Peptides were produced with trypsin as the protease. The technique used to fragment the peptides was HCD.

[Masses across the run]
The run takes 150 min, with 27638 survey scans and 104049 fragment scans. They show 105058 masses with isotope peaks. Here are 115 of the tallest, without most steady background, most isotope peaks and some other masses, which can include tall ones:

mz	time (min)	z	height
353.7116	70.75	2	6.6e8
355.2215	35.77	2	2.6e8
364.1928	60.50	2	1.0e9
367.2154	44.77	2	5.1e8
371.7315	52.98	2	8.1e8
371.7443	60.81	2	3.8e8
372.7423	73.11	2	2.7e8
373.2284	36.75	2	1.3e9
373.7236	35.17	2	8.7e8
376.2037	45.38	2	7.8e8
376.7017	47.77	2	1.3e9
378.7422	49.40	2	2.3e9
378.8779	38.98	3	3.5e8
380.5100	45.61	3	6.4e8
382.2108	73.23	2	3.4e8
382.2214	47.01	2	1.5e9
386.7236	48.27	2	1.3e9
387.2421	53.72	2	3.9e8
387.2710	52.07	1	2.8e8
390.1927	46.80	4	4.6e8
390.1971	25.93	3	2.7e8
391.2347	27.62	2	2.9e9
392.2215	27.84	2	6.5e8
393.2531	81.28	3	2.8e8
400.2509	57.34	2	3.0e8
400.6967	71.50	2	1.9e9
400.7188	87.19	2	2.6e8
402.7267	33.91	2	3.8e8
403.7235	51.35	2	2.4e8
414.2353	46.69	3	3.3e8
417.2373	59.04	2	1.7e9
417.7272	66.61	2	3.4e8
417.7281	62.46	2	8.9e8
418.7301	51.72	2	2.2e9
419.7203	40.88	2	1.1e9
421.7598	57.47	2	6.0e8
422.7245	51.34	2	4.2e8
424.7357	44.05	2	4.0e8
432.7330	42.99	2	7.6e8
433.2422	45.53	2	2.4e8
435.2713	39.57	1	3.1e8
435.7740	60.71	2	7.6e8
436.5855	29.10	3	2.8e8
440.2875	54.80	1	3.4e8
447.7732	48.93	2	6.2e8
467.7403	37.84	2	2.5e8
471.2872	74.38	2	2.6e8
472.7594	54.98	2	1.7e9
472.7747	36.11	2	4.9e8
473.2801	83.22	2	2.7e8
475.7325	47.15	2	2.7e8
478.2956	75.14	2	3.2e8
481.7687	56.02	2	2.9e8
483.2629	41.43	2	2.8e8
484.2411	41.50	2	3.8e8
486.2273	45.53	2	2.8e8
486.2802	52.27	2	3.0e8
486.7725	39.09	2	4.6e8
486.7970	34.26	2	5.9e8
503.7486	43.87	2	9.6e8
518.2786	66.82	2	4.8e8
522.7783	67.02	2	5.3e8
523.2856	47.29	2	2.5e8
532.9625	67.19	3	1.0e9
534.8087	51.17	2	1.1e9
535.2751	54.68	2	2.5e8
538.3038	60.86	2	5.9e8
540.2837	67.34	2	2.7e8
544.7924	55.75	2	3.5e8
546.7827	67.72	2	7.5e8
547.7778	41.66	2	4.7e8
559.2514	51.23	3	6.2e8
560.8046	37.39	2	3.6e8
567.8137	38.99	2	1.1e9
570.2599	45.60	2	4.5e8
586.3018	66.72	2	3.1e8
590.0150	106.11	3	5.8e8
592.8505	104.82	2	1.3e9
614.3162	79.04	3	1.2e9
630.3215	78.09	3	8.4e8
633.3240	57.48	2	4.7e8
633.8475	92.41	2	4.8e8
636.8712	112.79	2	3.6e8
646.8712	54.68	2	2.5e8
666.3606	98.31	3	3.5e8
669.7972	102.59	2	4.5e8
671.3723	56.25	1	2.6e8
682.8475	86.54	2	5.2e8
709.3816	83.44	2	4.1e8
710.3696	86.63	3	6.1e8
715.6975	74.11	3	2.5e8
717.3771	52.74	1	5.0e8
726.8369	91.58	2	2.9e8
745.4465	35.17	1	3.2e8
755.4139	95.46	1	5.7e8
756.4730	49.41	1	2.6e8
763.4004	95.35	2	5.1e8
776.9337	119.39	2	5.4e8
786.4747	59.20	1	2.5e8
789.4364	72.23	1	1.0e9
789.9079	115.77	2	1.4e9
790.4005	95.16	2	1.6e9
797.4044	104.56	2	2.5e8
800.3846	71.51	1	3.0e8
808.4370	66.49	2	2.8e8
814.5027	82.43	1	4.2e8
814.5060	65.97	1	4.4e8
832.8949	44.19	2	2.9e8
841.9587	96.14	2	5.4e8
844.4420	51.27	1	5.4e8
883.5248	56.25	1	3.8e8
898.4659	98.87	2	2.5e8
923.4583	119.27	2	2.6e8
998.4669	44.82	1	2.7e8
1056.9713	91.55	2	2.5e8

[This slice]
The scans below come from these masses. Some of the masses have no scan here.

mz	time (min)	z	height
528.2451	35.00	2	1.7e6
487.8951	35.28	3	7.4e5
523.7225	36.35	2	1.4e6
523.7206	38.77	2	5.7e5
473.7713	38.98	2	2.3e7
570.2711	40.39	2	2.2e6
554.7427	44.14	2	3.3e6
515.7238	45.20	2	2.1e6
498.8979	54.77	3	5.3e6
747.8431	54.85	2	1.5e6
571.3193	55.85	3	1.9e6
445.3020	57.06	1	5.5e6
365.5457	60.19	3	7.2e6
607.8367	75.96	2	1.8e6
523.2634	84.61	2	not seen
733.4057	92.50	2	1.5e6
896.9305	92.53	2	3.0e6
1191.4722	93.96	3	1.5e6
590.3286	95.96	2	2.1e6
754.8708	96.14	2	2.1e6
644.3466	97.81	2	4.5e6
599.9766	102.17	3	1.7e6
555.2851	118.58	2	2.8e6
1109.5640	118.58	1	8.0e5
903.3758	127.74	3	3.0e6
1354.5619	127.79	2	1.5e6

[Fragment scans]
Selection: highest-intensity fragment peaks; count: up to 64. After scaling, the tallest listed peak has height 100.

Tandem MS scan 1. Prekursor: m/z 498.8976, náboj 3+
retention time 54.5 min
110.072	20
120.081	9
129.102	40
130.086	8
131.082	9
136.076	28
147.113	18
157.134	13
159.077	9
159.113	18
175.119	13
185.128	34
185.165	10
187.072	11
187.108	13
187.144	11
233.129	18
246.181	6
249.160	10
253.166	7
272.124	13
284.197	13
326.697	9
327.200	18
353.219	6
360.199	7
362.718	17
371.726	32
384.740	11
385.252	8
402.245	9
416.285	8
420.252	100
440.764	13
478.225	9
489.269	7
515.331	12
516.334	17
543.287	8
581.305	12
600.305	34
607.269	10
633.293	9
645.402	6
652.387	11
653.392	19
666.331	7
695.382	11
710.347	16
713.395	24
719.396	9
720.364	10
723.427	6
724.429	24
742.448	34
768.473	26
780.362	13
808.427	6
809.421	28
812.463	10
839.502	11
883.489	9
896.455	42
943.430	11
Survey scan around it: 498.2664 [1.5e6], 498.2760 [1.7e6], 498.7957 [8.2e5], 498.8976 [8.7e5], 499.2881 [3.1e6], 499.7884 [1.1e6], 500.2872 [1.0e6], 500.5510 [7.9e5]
Peptide matches: {"PYPGHYFTGDGAGR": "fair, 75%"}
Peak annotations:
110.072: immonium H
120.081: immonium F
136.076: immonium Y
175.119: y1
233.129: a2
360.199: y4
633.293: y7
780.362: y8
943.430: y9

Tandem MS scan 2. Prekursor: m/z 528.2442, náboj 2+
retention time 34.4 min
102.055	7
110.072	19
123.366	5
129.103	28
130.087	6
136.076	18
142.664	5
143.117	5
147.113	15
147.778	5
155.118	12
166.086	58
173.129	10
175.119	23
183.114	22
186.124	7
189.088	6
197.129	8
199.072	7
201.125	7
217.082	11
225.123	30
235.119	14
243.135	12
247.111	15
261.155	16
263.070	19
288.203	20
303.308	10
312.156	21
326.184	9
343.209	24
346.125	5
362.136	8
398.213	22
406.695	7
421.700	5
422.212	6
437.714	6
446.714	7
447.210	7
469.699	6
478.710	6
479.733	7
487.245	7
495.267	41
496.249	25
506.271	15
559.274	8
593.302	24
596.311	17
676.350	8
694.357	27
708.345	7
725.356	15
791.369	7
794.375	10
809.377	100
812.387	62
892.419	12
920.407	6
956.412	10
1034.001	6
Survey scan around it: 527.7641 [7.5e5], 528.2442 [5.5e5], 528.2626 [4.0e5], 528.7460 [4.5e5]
Peptide matches: {"VM(ox)DTSYPAR": "firm, 99%"}
Peak annotations:
136.076: immonium Y
175.119: y1
183.114: b2-CH4SO
247.111: b2
326.184: y3-NH3
343.209: y3
362.136: b3
446.714: y8-CH4SO^2+
478.710: y8^2+
496.249: p-CH4SO^2+
506.271: y4
593.302: y5
694.357: y6
791.369: y7-H2O
809.377: y7
892.419: y8-CH4SO
956.412: y8

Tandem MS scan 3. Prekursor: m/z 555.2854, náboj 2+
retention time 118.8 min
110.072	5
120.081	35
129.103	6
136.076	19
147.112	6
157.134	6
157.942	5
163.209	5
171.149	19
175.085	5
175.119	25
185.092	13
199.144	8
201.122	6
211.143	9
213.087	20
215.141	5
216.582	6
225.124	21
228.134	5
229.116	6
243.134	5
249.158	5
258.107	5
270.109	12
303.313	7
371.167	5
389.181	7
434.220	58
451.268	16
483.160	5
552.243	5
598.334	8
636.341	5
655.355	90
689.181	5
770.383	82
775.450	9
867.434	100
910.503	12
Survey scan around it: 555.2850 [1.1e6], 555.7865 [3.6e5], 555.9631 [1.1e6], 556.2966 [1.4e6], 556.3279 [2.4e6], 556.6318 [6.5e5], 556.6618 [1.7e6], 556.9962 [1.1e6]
Peptide matches: {"(ac)-SLPDGFYIR": "firm, 99%"}
Peak annotations:
120.081: immonium F
136.076: immonium Y
175.119: y1
185.092: int PD-CO
211.143: int LP
213.087: int PD
215.141: a2
225.124: b2-H2O
243.134: b2
270.109: int PDG
434.220: y7^2+
451.268: y3
598.334: y4
655.355: y5
770.383: y6
867.434: y7

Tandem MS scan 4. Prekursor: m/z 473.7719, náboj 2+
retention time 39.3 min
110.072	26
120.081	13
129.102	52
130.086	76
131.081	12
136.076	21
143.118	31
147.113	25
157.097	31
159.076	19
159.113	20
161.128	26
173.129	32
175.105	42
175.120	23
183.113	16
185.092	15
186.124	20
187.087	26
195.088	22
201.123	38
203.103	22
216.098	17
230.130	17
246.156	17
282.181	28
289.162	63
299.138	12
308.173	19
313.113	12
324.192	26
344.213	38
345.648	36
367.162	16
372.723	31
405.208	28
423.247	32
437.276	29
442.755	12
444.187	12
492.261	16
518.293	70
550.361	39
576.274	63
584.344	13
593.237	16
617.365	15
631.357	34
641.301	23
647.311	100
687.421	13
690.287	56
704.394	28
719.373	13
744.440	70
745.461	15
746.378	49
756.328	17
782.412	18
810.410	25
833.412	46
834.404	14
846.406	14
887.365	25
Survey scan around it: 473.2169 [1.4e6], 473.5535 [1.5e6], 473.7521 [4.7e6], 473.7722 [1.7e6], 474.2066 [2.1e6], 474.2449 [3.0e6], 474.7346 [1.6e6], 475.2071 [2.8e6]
Peptide matches: {"TTLPYLT(-h2o)R": "good, 85%"}
Peak annotations:
136.076: immonium Y
175.105: a2
175.120: y1
185.092: b2-H2O
203.103: b2
372.723: y6^2+
423.247: y7^2+
631.357: y5
744.440: y6

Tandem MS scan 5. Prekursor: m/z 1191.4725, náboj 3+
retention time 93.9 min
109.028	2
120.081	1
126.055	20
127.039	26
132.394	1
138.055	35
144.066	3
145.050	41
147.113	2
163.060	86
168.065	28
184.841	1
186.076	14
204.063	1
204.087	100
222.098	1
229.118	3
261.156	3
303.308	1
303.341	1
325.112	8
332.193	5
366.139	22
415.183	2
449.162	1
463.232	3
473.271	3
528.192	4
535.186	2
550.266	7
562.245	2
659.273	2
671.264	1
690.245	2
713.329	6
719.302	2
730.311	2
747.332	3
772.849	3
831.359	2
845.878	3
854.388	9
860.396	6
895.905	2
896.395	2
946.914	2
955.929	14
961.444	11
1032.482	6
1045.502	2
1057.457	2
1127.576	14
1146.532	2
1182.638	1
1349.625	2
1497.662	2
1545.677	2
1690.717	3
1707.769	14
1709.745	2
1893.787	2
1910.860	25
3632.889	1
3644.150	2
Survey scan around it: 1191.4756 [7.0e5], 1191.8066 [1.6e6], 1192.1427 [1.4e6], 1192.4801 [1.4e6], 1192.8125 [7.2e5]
Peptide matches: {"IDADFN(HexNAc2Hex9)ATFYSMANK": "good, 90%"}
Peak annotations:
120.081: immonium F
138.055: oxonium HexNAc fragment
144.066: oxonium HexNAc fragment
147.113: y1
168.065: oxonium HexNAc-2H2O
186.076: oxonium HexNAc-H2O
204.087: oxonium HexNAc
229.118: b2
261.156: y2
332.193: y3
366.139: oxonium HexHexNAc
415.183: b4
463.232: y4
528.192: oxonium Hex2HexNAc
550.266: y5
659.273: b6-NH3
713.329: y6
730.311: b7-NH3
747.332: b7
831.359: b8-NH3
854.388: Y0^2+
860.396: y7
955.929: Y1^2+
961.444: y8
1032.482: y9
1146.532: y10
1707.769: Y0
1910.860: Y1

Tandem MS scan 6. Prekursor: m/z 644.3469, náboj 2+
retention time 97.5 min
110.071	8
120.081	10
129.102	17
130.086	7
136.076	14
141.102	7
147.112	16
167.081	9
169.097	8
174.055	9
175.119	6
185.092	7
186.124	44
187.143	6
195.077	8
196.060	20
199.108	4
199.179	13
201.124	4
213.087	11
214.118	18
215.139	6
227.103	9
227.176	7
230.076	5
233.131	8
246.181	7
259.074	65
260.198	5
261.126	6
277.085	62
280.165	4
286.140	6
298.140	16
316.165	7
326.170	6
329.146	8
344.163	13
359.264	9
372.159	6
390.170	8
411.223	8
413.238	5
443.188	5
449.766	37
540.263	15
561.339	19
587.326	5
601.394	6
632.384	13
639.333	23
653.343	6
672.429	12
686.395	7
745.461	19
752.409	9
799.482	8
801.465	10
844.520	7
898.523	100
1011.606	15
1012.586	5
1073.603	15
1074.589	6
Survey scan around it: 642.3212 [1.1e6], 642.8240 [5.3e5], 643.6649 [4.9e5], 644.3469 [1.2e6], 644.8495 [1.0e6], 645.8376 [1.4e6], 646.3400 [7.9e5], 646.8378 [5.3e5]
Peptide matches: {"EM(ox)IPEALEVLK": "firm, 99%"}
Peak annotations:
129.102: y1-H2O
130.086: y1-NH3
147.112: y1
199.108: int PE-CO
213.087: b2-CH4SO
227.103: int PE
233.131: int M(ox)I-CO
259.074: b2-H2O
260.198: y2
261.126: int M(ox)I
277.085: b2
298.140: int PEA
326.170: b3-CH4SO
359.264: y3
372.159: b3-H2O
390.170: b3
411.223: int IPEA
413.238: int ALEV
449.766: y8^2+
540.263: int PEALE
601.394: y5
639.333: int PEALEV
672.429: y6
801.465: y7
898.523: y8
1011.606: y9

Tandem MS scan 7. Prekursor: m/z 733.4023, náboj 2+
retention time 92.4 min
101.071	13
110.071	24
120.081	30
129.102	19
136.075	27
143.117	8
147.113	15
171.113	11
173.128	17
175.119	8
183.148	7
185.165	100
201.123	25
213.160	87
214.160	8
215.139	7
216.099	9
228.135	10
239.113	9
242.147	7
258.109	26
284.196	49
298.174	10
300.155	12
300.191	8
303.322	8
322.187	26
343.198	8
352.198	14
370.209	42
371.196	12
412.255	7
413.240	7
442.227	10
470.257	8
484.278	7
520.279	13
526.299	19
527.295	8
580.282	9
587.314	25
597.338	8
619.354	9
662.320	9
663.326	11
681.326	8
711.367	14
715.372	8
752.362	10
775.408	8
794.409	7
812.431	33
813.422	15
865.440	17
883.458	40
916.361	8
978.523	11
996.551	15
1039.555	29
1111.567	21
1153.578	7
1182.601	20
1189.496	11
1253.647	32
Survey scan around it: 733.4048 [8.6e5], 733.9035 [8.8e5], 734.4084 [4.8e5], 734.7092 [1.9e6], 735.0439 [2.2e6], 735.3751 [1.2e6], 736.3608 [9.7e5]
Peptide matches: {"LVAADLATNAGVHTL": "firm, 99%"}
Peak annotations:
110.071: immonium H
143.117: int VA-CO
171.113: int VA
185.165: a2
213.160: b2
214.160: b2 iso1
215.139: y2-H2O
216.099: int TN
228.135: int AGV
239.113: int HT
242.147: int VAA
258.109: int AAD
284.196: b3
300.155: int ADL
352.198: y3-H2O
370.209: y3
442.227: y9^2+
470.257: b5
526.299: y5
597.338: y6
711.367: y7
794.409: y8-H2O
812.431: y8
865.440: y9-H2O
883.458: y9
978.523: y10-H2O
996.551: y10
1111.567: y11
1182.601: y12
1253.647: y13

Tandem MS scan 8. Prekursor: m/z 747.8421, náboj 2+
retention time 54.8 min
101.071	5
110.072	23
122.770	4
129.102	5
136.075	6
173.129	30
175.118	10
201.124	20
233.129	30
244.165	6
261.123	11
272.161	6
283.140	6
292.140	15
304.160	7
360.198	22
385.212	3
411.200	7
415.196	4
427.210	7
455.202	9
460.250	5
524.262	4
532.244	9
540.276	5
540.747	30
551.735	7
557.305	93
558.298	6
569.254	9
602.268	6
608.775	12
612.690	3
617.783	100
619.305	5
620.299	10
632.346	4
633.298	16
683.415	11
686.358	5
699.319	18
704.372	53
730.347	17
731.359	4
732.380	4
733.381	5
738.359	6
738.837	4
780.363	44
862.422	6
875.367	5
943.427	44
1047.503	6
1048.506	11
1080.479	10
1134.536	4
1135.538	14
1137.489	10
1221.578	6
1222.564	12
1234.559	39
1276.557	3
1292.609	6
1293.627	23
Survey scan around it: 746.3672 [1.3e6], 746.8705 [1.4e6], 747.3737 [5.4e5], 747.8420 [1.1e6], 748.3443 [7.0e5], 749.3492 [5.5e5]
Peptide matches: {"PYPGHYFTGDGAGR": "firm, 99%"}
Peak annotations:
110.072: immonium H
136.075: immonium Y
175.118: y1
233.129: a2
261.123: b2
292.140: int PGH
360.198: y4
415.196: b4
455.202: int YPGH
532.244: y6
540.747: y10^2+
569.254: y11^2+
602.268: int PGHYF
608.775: y12-H2O^2+
617.783: y12^2+
633.298: y7
699.319: y13^2+
738.837: p-H2O^2+
780.363: y8
943.427: y9
1080.479: y10
1137.489: y11
1234.559: y12

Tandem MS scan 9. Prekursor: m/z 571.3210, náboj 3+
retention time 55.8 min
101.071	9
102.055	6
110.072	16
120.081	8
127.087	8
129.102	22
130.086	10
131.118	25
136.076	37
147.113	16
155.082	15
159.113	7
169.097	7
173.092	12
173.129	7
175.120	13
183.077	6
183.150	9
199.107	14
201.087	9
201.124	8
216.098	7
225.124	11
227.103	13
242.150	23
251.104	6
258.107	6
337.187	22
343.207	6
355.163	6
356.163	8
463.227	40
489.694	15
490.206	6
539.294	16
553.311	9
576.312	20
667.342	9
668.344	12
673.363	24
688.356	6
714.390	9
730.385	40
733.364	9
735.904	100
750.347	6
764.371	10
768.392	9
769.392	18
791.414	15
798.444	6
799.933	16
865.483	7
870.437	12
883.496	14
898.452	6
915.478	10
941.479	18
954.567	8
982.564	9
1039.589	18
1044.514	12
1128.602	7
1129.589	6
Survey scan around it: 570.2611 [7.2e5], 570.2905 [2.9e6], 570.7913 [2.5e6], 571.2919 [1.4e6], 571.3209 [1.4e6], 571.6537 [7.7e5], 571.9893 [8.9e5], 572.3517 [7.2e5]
Peptide matches: {"LQSVRPTTVGPISSNR": "firm, 99%"}
Peak annotations:
101.071: immonium Q
127.087: int GP-CO
155.082: int GP
173.129: int TV-CO
175.120: y1
199.107: int PT
201.124: int TV
216.098: int QS
225.124: b2-NH3
242.150: b2
337.187: y6^2+
343.207: int SVR
463.227: y4
576.312: y5
673.363: y6
730.385: y7
735.904: y14^2+
791.414: y15-NH3^2+
799.933: y15^2+
865.483: b8-H2O
883.496: b8
982.564: b9
1039.589: b10
1128.602: y11

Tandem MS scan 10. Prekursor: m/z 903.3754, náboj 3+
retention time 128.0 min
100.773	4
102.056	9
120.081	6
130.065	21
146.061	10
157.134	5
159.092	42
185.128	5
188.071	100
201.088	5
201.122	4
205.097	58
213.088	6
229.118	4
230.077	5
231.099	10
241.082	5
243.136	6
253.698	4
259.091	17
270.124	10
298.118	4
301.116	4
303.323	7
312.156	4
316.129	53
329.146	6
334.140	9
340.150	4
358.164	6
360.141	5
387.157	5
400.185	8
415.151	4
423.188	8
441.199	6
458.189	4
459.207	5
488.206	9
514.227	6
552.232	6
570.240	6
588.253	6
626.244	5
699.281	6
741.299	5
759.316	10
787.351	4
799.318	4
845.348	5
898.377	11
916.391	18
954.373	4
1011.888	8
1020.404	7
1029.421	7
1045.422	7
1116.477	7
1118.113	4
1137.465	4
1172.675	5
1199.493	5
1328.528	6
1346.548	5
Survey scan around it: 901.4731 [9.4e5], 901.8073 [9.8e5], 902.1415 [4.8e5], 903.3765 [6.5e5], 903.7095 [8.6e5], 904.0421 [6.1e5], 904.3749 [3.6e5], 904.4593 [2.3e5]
Peptide matches: {"EEVTEEQAEATEWAEENADNVEW": "firm, 99%"}
Peak annotations:
102.056: a1
159.092: immonium W
201.088: int AE
201.122: int VT
205.097: y1
229.118: int EV
230.077: int DN
231.099: a2
241.082: b2-H2O
259.091: b2
301.116: int NAD
316.129: y2-H2O
329.146: int EQA
334.140: y2
340.150: b3-H2O
358.164: b3
360.141: int TEE
400.185: int QAEA
441.199: b4-H2O
458.189: int EEQA
459.207: b4
570.240: b5-H2O
588.253: b5
699.281: b6-H2O
845.348: b7
898.377: b8-H2O
916.391: b8
1045.422: b9
1116.477: b10
1199.493: b11-H2O
1328.528: b12-H2O
1346.548: b12

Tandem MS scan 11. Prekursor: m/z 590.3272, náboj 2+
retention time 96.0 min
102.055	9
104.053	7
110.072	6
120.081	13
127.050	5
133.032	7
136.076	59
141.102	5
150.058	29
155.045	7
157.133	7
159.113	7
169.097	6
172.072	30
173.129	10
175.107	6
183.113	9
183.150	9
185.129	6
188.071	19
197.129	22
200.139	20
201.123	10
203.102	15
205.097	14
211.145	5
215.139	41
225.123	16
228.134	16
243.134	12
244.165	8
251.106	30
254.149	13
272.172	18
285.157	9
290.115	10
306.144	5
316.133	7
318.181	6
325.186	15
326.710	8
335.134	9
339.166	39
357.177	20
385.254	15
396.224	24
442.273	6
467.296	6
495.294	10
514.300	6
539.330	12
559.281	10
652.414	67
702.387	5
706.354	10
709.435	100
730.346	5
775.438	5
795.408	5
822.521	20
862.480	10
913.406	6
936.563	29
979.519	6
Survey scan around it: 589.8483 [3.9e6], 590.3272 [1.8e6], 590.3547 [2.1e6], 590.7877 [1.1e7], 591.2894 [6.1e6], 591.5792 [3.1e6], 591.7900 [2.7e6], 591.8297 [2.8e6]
Peptide matches: {"LSALSGHPVIW": "fair, 80%"}
Peak annotations:
110.072: immonium H
173.129: a2
183.113: b2-H2O
201.123: b2
205.097: y1
244.165: a3
254.149: b3-H2O
318.181: y2
514.300: y4
795.408: y7
862.480: b9

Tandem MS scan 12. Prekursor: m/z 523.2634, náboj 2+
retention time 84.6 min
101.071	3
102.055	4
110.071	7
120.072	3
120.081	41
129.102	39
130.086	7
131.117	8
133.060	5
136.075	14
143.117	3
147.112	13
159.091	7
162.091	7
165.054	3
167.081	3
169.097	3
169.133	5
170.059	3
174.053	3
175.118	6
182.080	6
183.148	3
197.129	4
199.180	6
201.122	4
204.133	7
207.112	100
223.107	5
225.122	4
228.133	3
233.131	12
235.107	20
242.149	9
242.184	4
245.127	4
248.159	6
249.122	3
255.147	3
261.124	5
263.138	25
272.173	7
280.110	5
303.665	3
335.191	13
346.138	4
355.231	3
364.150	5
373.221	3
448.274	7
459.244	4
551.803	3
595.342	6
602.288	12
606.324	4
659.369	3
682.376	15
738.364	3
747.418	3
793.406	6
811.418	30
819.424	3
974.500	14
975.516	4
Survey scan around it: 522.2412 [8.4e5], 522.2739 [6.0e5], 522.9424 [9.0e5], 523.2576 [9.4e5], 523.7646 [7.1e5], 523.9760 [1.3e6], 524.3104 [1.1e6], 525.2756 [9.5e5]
Peptide matches: {"SFESFLSTK": "firm, 99%"}
Peak annotations:
102.055: immonium E
120.081: immonium F
129.102: y1-H2O
130.086: y1-NH3
147.112: y1
201.122: int LS
207.112: a2
235.107: b2
248.159: y2
335.191: y3
346.138: b3-H2O
364.150: b3
448.274: y4
595.342: y5
682.376: y6
793.406: y7-H2O
811.418: y7

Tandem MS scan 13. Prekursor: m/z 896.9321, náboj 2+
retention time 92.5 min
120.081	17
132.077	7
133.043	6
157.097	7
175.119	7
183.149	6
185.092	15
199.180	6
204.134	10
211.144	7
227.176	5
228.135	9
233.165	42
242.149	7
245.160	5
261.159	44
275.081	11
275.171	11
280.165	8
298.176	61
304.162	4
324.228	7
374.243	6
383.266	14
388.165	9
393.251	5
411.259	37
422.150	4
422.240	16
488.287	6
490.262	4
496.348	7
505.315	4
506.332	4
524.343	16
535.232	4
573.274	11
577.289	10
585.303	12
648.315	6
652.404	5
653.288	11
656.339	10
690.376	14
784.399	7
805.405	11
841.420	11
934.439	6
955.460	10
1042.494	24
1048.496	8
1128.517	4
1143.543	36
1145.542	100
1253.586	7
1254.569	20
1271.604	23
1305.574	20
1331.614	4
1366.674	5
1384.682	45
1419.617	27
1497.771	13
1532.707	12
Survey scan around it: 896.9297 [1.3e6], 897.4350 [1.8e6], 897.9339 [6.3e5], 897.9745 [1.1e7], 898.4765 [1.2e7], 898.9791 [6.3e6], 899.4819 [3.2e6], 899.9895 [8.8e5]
Peptide matches: {"FIINC(cam)PNEDLSSVER": "firm, 99%"}
Peak annotations:
120.081: immonium F
133.043: immonium C(cam)
175.119: y1
199.180: int II-CO
227.176: int II
228.135: int IN
233.165: a2
261.159: b2
275.081: int NC(cam)
304.162: y2
374.243: b3
388.165: int INC(cam)
488.287: b4
490.262: y4
573.274: y10^2+
577.289: y5
648.315: b5
653.288: y11^2+
690.376: y6
805.405: y7
934.439: y8
1048.496: y9
1128.517: y10-NH3
1145.542: y10
1305.574: y11
1419.617: y12
1532.707: y13

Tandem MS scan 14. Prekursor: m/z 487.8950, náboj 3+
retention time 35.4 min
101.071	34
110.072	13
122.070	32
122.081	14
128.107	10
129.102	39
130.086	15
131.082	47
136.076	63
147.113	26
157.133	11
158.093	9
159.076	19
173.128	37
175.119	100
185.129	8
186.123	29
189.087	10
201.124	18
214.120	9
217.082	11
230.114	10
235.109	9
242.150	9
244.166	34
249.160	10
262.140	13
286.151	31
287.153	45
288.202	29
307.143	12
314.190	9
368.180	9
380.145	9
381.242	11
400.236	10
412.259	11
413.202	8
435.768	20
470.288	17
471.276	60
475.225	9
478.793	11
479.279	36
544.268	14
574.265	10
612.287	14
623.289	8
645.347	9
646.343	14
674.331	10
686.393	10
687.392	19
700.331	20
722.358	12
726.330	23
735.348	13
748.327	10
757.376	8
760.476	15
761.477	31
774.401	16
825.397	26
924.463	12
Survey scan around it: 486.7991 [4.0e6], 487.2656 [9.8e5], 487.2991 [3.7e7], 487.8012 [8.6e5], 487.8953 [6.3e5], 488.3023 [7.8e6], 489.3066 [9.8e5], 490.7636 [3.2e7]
Peptide matches: {"SASEYVVNHNEGR": "firm, 99%"}
Peak annotations:
110.072: immonium H
131.082: a2
136.076: immonium Y
158.093: y1-NH3
159.076: b2
175.119: y1
380.145: int SEY
413.202: y7^2+
475.225: y4
544.268: y9^2+
612.287: y5
726.330: y6
825.397: y7
924.463: y8

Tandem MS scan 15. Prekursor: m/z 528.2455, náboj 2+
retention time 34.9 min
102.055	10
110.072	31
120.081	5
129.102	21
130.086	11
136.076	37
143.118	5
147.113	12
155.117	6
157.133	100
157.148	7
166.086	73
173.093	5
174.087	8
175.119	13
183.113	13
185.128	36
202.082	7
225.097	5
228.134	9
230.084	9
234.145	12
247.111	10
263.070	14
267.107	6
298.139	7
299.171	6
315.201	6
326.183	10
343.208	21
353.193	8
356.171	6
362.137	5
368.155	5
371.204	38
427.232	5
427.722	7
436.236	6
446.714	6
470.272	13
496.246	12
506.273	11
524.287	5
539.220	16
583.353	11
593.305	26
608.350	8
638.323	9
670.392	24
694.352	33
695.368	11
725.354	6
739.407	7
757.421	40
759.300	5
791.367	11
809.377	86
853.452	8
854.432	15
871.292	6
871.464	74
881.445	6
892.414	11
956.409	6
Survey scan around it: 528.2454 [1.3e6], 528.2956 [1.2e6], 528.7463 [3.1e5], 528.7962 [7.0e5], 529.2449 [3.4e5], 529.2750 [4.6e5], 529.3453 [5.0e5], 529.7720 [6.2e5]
The same precursor as scan 2. The peaks in common include scan 2's b3, y1, y3, y4, y5, y6, y7 and y8.
Peptide matches: {"VM(ox)DTSYPAR": "firm, 99%"}
Peak annotations:
136.076: immonium Y
175.119: y1
183.113: b2-CH4SO
247.111: b2
298.139: b3-CH4SO
326.183: y3-NH3
343.208: y3
362.137: b3
496.246: p-CH4SO^2+
506.273: y4
593.305: y5
694.352: y6
791.367: y7-H2O
809.377: y7
892.414: y8-CH4SO
956.409: y8

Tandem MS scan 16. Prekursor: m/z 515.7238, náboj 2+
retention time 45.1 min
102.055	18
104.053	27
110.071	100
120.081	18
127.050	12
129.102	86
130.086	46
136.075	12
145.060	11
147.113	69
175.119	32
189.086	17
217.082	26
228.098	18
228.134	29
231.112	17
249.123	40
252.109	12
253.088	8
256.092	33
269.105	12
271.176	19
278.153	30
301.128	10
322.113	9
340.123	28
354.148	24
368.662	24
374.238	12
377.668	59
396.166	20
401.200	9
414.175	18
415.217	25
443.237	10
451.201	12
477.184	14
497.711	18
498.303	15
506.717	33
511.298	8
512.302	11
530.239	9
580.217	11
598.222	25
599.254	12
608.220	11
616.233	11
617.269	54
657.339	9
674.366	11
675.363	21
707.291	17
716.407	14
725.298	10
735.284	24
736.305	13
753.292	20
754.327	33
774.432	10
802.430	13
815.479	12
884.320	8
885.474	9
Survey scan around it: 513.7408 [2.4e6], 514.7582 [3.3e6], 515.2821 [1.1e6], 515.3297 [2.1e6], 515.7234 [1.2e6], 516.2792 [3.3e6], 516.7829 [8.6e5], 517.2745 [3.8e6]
Peptide matches: {"EFHSDHMK": "firm, 99%"}
Peak annotations:
102.055: a1
104.053: immonium M
110.071: immonium H
120.081: immonium F
129.102: y1-H2O
130.086: y1-NH3
147.113: y1
249.123: a2
269.105: int HM
278.153: y2
322.113: int HSD-H2O
340.123: int HSD
368.662: y6-H2O^2+
377.668: y6^2+
396.166: b3-H2O
414.175: b3
451.201: y7^2+
477.184: int HSDH
506.717: p-H2O^2+
530.239: y4
598.222: b5-H2O
599.254: y5-H2O
616.233: b5
617.269: y5
725.298: a6
735.284: b6-H2O
753.292: b6
754.327: y6

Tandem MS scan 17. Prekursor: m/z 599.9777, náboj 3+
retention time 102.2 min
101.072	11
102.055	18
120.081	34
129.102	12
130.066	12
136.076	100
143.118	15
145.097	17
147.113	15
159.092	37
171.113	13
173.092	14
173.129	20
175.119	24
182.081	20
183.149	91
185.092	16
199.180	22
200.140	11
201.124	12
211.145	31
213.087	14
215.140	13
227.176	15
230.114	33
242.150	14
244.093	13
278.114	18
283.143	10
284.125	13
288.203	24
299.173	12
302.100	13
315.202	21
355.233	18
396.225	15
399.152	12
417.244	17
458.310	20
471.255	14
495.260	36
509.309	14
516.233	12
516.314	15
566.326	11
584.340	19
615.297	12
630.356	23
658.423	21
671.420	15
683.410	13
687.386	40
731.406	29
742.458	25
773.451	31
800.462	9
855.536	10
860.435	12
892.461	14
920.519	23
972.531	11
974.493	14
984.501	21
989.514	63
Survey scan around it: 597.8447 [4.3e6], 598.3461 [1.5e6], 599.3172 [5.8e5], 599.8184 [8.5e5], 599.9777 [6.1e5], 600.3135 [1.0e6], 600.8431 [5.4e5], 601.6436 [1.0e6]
Peptide matches: {"PIANLWENETNVELR": "firm, 99%"}
Peak annotations:
102.055: immonium E
159.092: immonium W
175.119: y1
183.149: a2
211.145: b2
288.203: y2
299.173: int IAN
396.225: b4
417.244: y3
509.309: b5
516.314: y4
630.356: y5
731.406: y6
974.493: y8

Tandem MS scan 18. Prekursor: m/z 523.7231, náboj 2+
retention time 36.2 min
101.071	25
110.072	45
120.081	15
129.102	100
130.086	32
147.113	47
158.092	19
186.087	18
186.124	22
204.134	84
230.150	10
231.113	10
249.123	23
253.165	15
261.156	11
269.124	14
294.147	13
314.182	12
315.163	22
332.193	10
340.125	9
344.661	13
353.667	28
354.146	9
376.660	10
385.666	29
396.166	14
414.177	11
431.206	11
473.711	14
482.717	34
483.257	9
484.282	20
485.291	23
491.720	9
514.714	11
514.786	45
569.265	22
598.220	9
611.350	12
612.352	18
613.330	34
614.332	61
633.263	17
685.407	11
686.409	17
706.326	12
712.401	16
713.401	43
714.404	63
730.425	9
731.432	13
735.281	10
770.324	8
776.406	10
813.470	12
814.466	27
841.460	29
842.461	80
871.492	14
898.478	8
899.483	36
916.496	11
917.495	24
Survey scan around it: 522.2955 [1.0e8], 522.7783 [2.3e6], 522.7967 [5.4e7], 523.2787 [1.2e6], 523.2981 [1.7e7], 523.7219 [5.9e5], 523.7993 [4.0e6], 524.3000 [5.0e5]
Relative to scan 16, the neutral mass is about 16.00 Da heavier. Recurring here: scan 16's b3 and y1. Shifted by that mass, divided by the ion's charge: that scan's y2 to 294.147, y5 to 633.263, y6 to 770.324, y6^2+ to 385.666.
Peptide matches: {"EFHSDHM(ox)K": "firm, 99%"}
Peak annotations:
110.072: immonium H
120.081: immonium F
129.102: y1-H2O
130.086: y1-NH3
147.113: y1
230.150: y2-CH4SO
249.123: a2
294.147: y2
340.125: int HSD
353.667: y6-CH4SO^2+
376.660: y6-H2O^2+
385.666: y6^2+
396.166: b3-H2O
414.177: b3
431.206: y3
491.720: p-CH4SO^2+
514.714: p-H2O^2+
569.265: y5-CH4SO
598.220: b5-H2O
633.263: y5
706.326: y6-CH4SO
735.281: b6-H2O
770.324: y6

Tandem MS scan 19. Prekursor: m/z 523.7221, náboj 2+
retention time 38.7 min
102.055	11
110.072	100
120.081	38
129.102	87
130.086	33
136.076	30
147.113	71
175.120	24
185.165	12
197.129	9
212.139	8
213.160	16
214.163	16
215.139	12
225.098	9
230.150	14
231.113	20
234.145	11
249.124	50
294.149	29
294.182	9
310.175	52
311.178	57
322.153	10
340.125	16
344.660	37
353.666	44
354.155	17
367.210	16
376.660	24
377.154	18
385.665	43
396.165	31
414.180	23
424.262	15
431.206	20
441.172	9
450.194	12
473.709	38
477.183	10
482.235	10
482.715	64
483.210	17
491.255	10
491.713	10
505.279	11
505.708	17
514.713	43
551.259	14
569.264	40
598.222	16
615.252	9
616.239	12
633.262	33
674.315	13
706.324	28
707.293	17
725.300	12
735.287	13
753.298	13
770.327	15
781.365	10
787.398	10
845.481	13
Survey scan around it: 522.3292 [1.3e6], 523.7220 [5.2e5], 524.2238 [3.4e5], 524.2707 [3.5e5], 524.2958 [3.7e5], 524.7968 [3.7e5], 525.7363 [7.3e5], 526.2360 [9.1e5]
Same precursor as scan 18, but 3 min later. Recurring here: scan 18's b3, y1, y2, y3, y5, y6 and y6^2+.
Peptide matches: {"EFHSDHM(ox)K": "firm, 99%"}
Peak annotations:
102.055: a1
110.072: immonium H
120.081: immonium F
129.102: y1-H2O
130.086: y1-NH3
147.113: y1
225.098: int HS
230.150: y2-CH4SO
249.124: a2
294.149: y2
340.125: int HSD
353.666: y6-CH4SO^2+
367.210: y3-CH4SO
376.660: y6-H2O^2+
377.154: b6^2+
385.665: y6^2+
396.165: b3-H2O
414.180: b3
431.206: y3
450.194: y7-H2O^2+
477.183: int HSDH
482.235: y4-CH4SO
514.713: p-H2O^2+
598.222: b5-H2O
615.252: y5-H2O
616.239: b5
633.262: y5
706.324: y6-CH4SO
725.300: a6
735.287: b6-H2O
753.298: b6
770.327: y6

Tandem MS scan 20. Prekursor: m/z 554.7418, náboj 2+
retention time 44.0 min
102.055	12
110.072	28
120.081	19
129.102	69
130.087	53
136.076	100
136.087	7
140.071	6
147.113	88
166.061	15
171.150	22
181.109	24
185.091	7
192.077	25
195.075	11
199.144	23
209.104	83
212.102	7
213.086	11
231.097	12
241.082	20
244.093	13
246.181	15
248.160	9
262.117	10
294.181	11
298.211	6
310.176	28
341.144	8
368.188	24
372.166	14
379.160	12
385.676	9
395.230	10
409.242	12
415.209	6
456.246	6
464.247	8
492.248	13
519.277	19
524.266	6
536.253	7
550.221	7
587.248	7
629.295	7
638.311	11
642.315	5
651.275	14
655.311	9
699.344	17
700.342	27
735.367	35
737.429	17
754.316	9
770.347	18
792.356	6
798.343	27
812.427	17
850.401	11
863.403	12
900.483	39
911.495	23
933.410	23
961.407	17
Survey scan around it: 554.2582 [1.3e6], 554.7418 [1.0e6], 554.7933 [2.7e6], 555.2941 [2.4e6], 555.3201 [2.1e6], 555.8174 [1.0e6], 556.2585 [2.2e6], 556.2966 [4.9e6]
Peptide matches: {"EEDPNEFTK": "firm, 99%"}
Peak annotations:
102.055: a1
120.081: immonium F
129.102: y1-H2O
130.087: y1-NH3
147.113: y1
231.097: a2
241.082: b2-H2O
248.160: y2
341.144: int PNE
368.188: y6^2+
395.230: y3
524.266: y4
638.311: y5
735.367: y6
850.401: y7

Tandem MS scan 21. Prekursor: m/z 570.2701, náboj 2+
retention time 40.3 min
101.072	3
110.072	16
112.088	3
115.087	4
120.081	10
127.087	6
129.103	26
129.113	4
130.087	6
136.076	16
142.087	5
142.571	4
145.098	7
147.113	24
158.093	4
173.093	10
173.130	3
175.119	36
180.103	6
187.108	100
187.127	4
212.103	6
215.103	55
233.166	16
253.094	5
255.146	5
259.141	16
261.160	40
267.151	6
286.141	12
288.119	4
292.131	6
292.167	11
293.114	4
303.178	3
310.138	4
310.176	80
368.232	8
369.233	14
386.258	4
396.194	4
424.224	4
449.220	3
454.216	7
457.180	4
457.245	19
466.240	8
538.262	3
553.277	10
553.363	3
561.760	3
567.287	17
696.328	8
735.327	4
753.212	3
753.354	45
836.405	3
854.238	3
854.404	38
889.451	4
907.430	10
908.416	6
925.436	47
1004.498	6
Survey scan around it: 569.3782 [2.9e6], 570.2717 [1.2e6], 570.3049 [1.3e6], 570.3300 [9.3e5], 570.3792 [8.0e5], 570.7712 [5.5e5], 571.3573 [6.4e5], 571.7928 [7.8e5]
Peptide matches: {"DVATGETYQR": "firm, 99%"}
Peak annotations:
101.072: immonium Q
112.088: immonium R-NH3
129.113: immonium R
136.076: immonium Y
145.098: int AT-CO
158.093: y1-NH3
173.093: int AT
175.119: y1
187.108: a2
215.103: b2
286.141: b3
288.119: int TGE
292.131: int YQ
303.178: y2
449.220: y3-NH3
454.216: y8-H2O^2+
466.240: y3
561.760: p-NH3^2+
567.287: y4
696.328: y5
753.354: y6
836.405: y7-H2O
854.404: y7
907.430: y8-H2O
908.416: y8-NH3
925.436: y8

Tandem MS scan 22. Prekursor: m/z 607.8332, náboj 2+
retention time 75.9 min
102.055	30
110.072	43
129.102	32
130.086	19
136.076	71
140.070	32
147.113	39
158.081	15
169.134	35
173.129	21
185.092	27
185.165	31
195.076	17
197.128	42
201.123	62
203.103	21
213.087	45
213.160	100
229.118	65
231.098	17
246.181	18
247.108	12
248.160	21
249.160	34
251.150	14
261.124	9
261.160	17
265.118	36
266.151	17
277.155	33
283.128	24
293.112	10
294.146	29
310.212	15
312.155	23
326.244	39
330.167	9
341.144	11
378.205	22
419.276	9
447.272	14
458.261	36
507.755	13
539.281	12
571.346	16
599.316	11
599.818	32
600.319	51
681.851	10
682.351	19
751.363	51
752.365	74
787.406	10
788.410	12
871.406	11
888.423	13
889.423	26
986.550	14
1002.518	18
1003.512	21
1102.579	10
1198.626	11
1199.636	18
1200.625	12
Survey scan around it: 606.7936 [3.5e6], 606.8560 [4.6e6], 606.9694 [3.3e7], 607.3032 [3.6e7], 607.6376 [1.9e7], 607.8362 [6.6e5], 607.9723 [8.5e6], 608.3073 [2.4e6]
Peptide matches: {"VETSNILPDVK": "firm, 99%"}
Peak annotations:
102.055: immonium E
129.102: y1-H2O
130.086: y1-NH3
147.113: y1
201.123: a2
229.118: b2
246.181: y2
312.155: b3-H2O
330.167: b3
458.261: y4
571.346: y5
599.316: p-NH3^2+
986.550: y9

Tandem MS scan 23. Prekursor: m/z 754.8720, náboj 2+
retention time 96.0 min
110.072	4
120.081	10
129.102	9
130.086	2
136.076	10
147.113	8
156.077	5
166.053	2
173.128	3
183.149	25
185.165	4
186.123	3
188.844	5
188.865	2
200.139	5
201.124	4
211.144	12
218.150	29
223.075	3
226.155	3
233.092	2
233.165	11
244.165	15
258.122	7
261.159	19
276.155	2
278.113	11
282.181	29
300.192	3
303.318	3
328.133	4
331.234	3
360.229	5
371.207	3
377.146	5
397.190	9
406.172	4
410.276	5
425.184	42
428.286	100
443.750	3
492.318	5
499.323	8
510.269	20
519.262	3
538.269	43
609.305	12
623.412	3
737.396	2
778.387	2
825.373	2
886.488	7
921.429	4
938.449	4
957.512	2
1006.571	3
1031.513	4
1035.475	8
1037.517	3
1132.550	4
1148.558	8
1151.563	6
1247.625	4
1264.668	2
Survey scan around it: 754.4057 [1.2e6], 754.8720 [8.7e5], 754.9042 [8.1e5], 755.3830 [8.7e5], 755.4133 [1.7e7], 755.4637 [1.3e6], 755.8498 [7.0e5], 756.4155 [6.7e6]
Peptide matches: {"YNVTGNDLLISYH": "fair, 70%"}
Peak annotations:
110.072: immonium H
136.076: immonium Y
156.077: y1
278.113: b2
406.172: y3
1031.513: y9

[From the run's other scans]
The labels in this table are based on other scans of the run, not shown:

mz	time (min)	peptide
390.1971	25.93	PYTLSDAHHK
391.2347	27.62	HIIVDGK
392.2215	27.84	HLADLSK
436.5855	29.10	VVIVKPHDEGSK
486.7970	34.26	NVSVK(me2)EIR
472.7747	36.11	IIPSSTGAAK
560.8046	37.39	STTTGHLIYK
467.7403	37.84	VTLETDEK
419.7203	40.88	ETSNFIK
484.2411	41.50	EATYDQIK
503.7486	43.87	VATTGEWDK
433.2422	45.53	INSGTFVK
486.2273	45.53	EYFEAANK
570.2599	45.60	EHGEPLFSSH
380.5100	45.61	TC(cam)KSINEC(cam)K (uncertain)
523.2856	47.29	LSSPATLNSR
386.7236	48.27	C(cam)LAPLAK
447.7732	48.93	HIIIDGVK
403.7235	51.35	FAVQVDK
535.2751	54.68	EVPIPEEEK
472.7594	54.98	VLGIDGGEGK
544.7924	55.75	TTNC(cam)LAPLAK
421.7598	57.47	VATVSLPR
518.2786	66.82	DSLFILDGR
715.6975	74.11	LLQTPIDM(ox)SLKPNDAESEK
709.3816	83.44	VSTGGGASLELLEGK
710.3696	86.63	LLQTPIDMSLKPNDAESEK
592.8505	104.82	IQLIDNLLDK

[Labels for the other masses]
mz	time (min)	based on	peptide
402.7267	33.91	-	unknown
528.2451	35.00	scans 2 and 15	VM(ox)DTSYPAR
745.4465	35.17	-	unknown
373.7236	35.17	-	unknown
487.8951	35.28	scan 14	SASEYVVNHNEGR
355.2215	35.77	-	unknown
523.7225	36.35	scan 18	EFHSDHM(ox)K
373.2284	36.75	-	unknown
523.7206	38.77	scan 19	EFHSDHM(ox)K
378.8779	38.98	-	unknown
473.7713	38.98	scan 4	TTLPYLT(-h2o)R
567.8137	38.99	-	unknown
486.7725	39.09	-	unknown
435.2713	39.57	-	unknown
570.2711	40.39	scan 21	DVATGETYQR
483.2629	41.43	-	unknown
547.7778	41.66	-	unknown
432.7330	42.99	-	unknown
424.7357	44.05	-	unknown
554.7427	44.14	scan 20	EEDPNEFTK
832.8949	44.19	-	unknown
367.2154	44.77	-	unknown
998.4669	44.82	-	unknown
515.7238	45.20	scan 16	EFHSDHMK
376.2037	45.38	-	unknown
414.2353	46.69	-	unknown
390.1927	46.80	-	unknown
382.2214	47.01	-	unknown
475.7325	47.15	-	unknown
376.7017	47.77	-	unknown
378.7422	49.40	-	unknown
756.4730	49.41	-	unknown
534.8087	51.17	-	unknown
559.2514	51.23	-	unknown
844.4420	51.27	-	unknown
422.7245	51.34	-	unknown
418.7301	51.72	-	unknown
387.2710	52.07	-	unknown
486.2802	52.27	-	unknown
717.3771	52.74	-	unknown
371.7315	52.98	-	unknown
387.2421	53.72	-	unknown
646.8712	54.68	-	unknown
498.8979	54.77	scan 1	PYPGHYFTGDGAGR (uncertain)
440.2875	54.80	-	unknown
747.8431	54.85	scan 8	PYPGHYFTGDGAGR
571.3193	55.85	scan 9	LQSVRPTTVGPISSNR
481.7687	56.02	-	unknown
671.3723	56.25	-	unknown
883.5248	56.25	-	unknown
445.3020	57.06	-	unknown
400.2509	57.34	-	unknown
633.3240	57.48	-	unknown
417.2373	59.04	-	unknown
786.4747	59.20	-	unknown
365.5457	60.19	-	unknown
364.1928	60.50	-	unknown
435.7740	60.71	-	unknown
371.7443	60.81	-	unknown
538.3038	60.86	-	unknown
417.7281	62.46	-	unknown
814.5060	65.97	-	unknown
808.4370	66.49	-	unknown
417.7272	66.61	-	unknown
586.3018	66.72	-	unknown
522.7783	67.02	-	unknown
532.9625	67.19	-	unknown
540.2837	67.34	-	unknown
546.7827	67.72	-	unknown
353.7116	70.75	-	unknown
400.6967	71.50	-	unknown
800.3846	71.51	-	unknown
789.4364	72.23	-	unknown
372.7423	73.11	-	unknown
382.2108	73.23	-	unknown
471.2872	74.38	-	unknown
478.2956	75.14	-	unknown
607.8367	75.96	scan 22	VETSNILPDVK
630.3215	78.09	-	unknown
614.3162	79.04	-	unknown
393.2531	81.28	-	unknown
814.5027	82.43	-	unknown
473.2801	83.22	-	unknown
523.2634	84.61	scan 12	SFESFLSTK
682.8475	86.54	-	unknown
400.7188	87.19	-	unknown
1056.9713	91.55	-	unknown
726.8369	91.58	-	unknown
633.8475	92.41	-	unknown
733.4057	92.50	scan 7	LVAADLATNAGVHTL
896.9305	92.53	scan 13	FIINC(cam)PNEDLSSVER
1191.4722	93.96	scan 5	IDADFN(HexNAc2Hex9)ATFYSMANK
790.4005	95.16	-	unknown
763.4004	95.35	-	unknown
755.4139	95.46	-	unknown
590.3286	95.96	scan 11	LSALSGHPVIW (uncertain)
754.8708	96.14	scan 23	YNVTGNDLLISYH (uncertain)
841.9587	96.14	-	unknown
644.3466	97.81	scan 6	EM(ox)IPEALEVLK
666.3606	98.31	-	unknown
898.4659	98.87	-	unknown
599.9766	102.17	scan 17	PIANLWENETNVELR
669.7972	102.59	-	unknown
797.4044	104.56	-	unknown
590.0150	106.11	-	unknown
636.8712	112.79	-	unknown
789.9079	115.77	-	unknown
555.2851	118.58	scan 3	(ac)-SLPDGFYIR
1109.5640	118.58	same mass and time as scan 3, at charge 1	(ac)-SLPDGFYIR
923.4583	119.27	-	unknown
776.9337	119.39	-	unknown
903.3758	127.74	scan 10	EEVTEEQAEATEWAEENADNVEW
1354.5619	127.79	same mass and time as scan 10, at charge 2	EEVTEEQAEATEWAEENADNVEW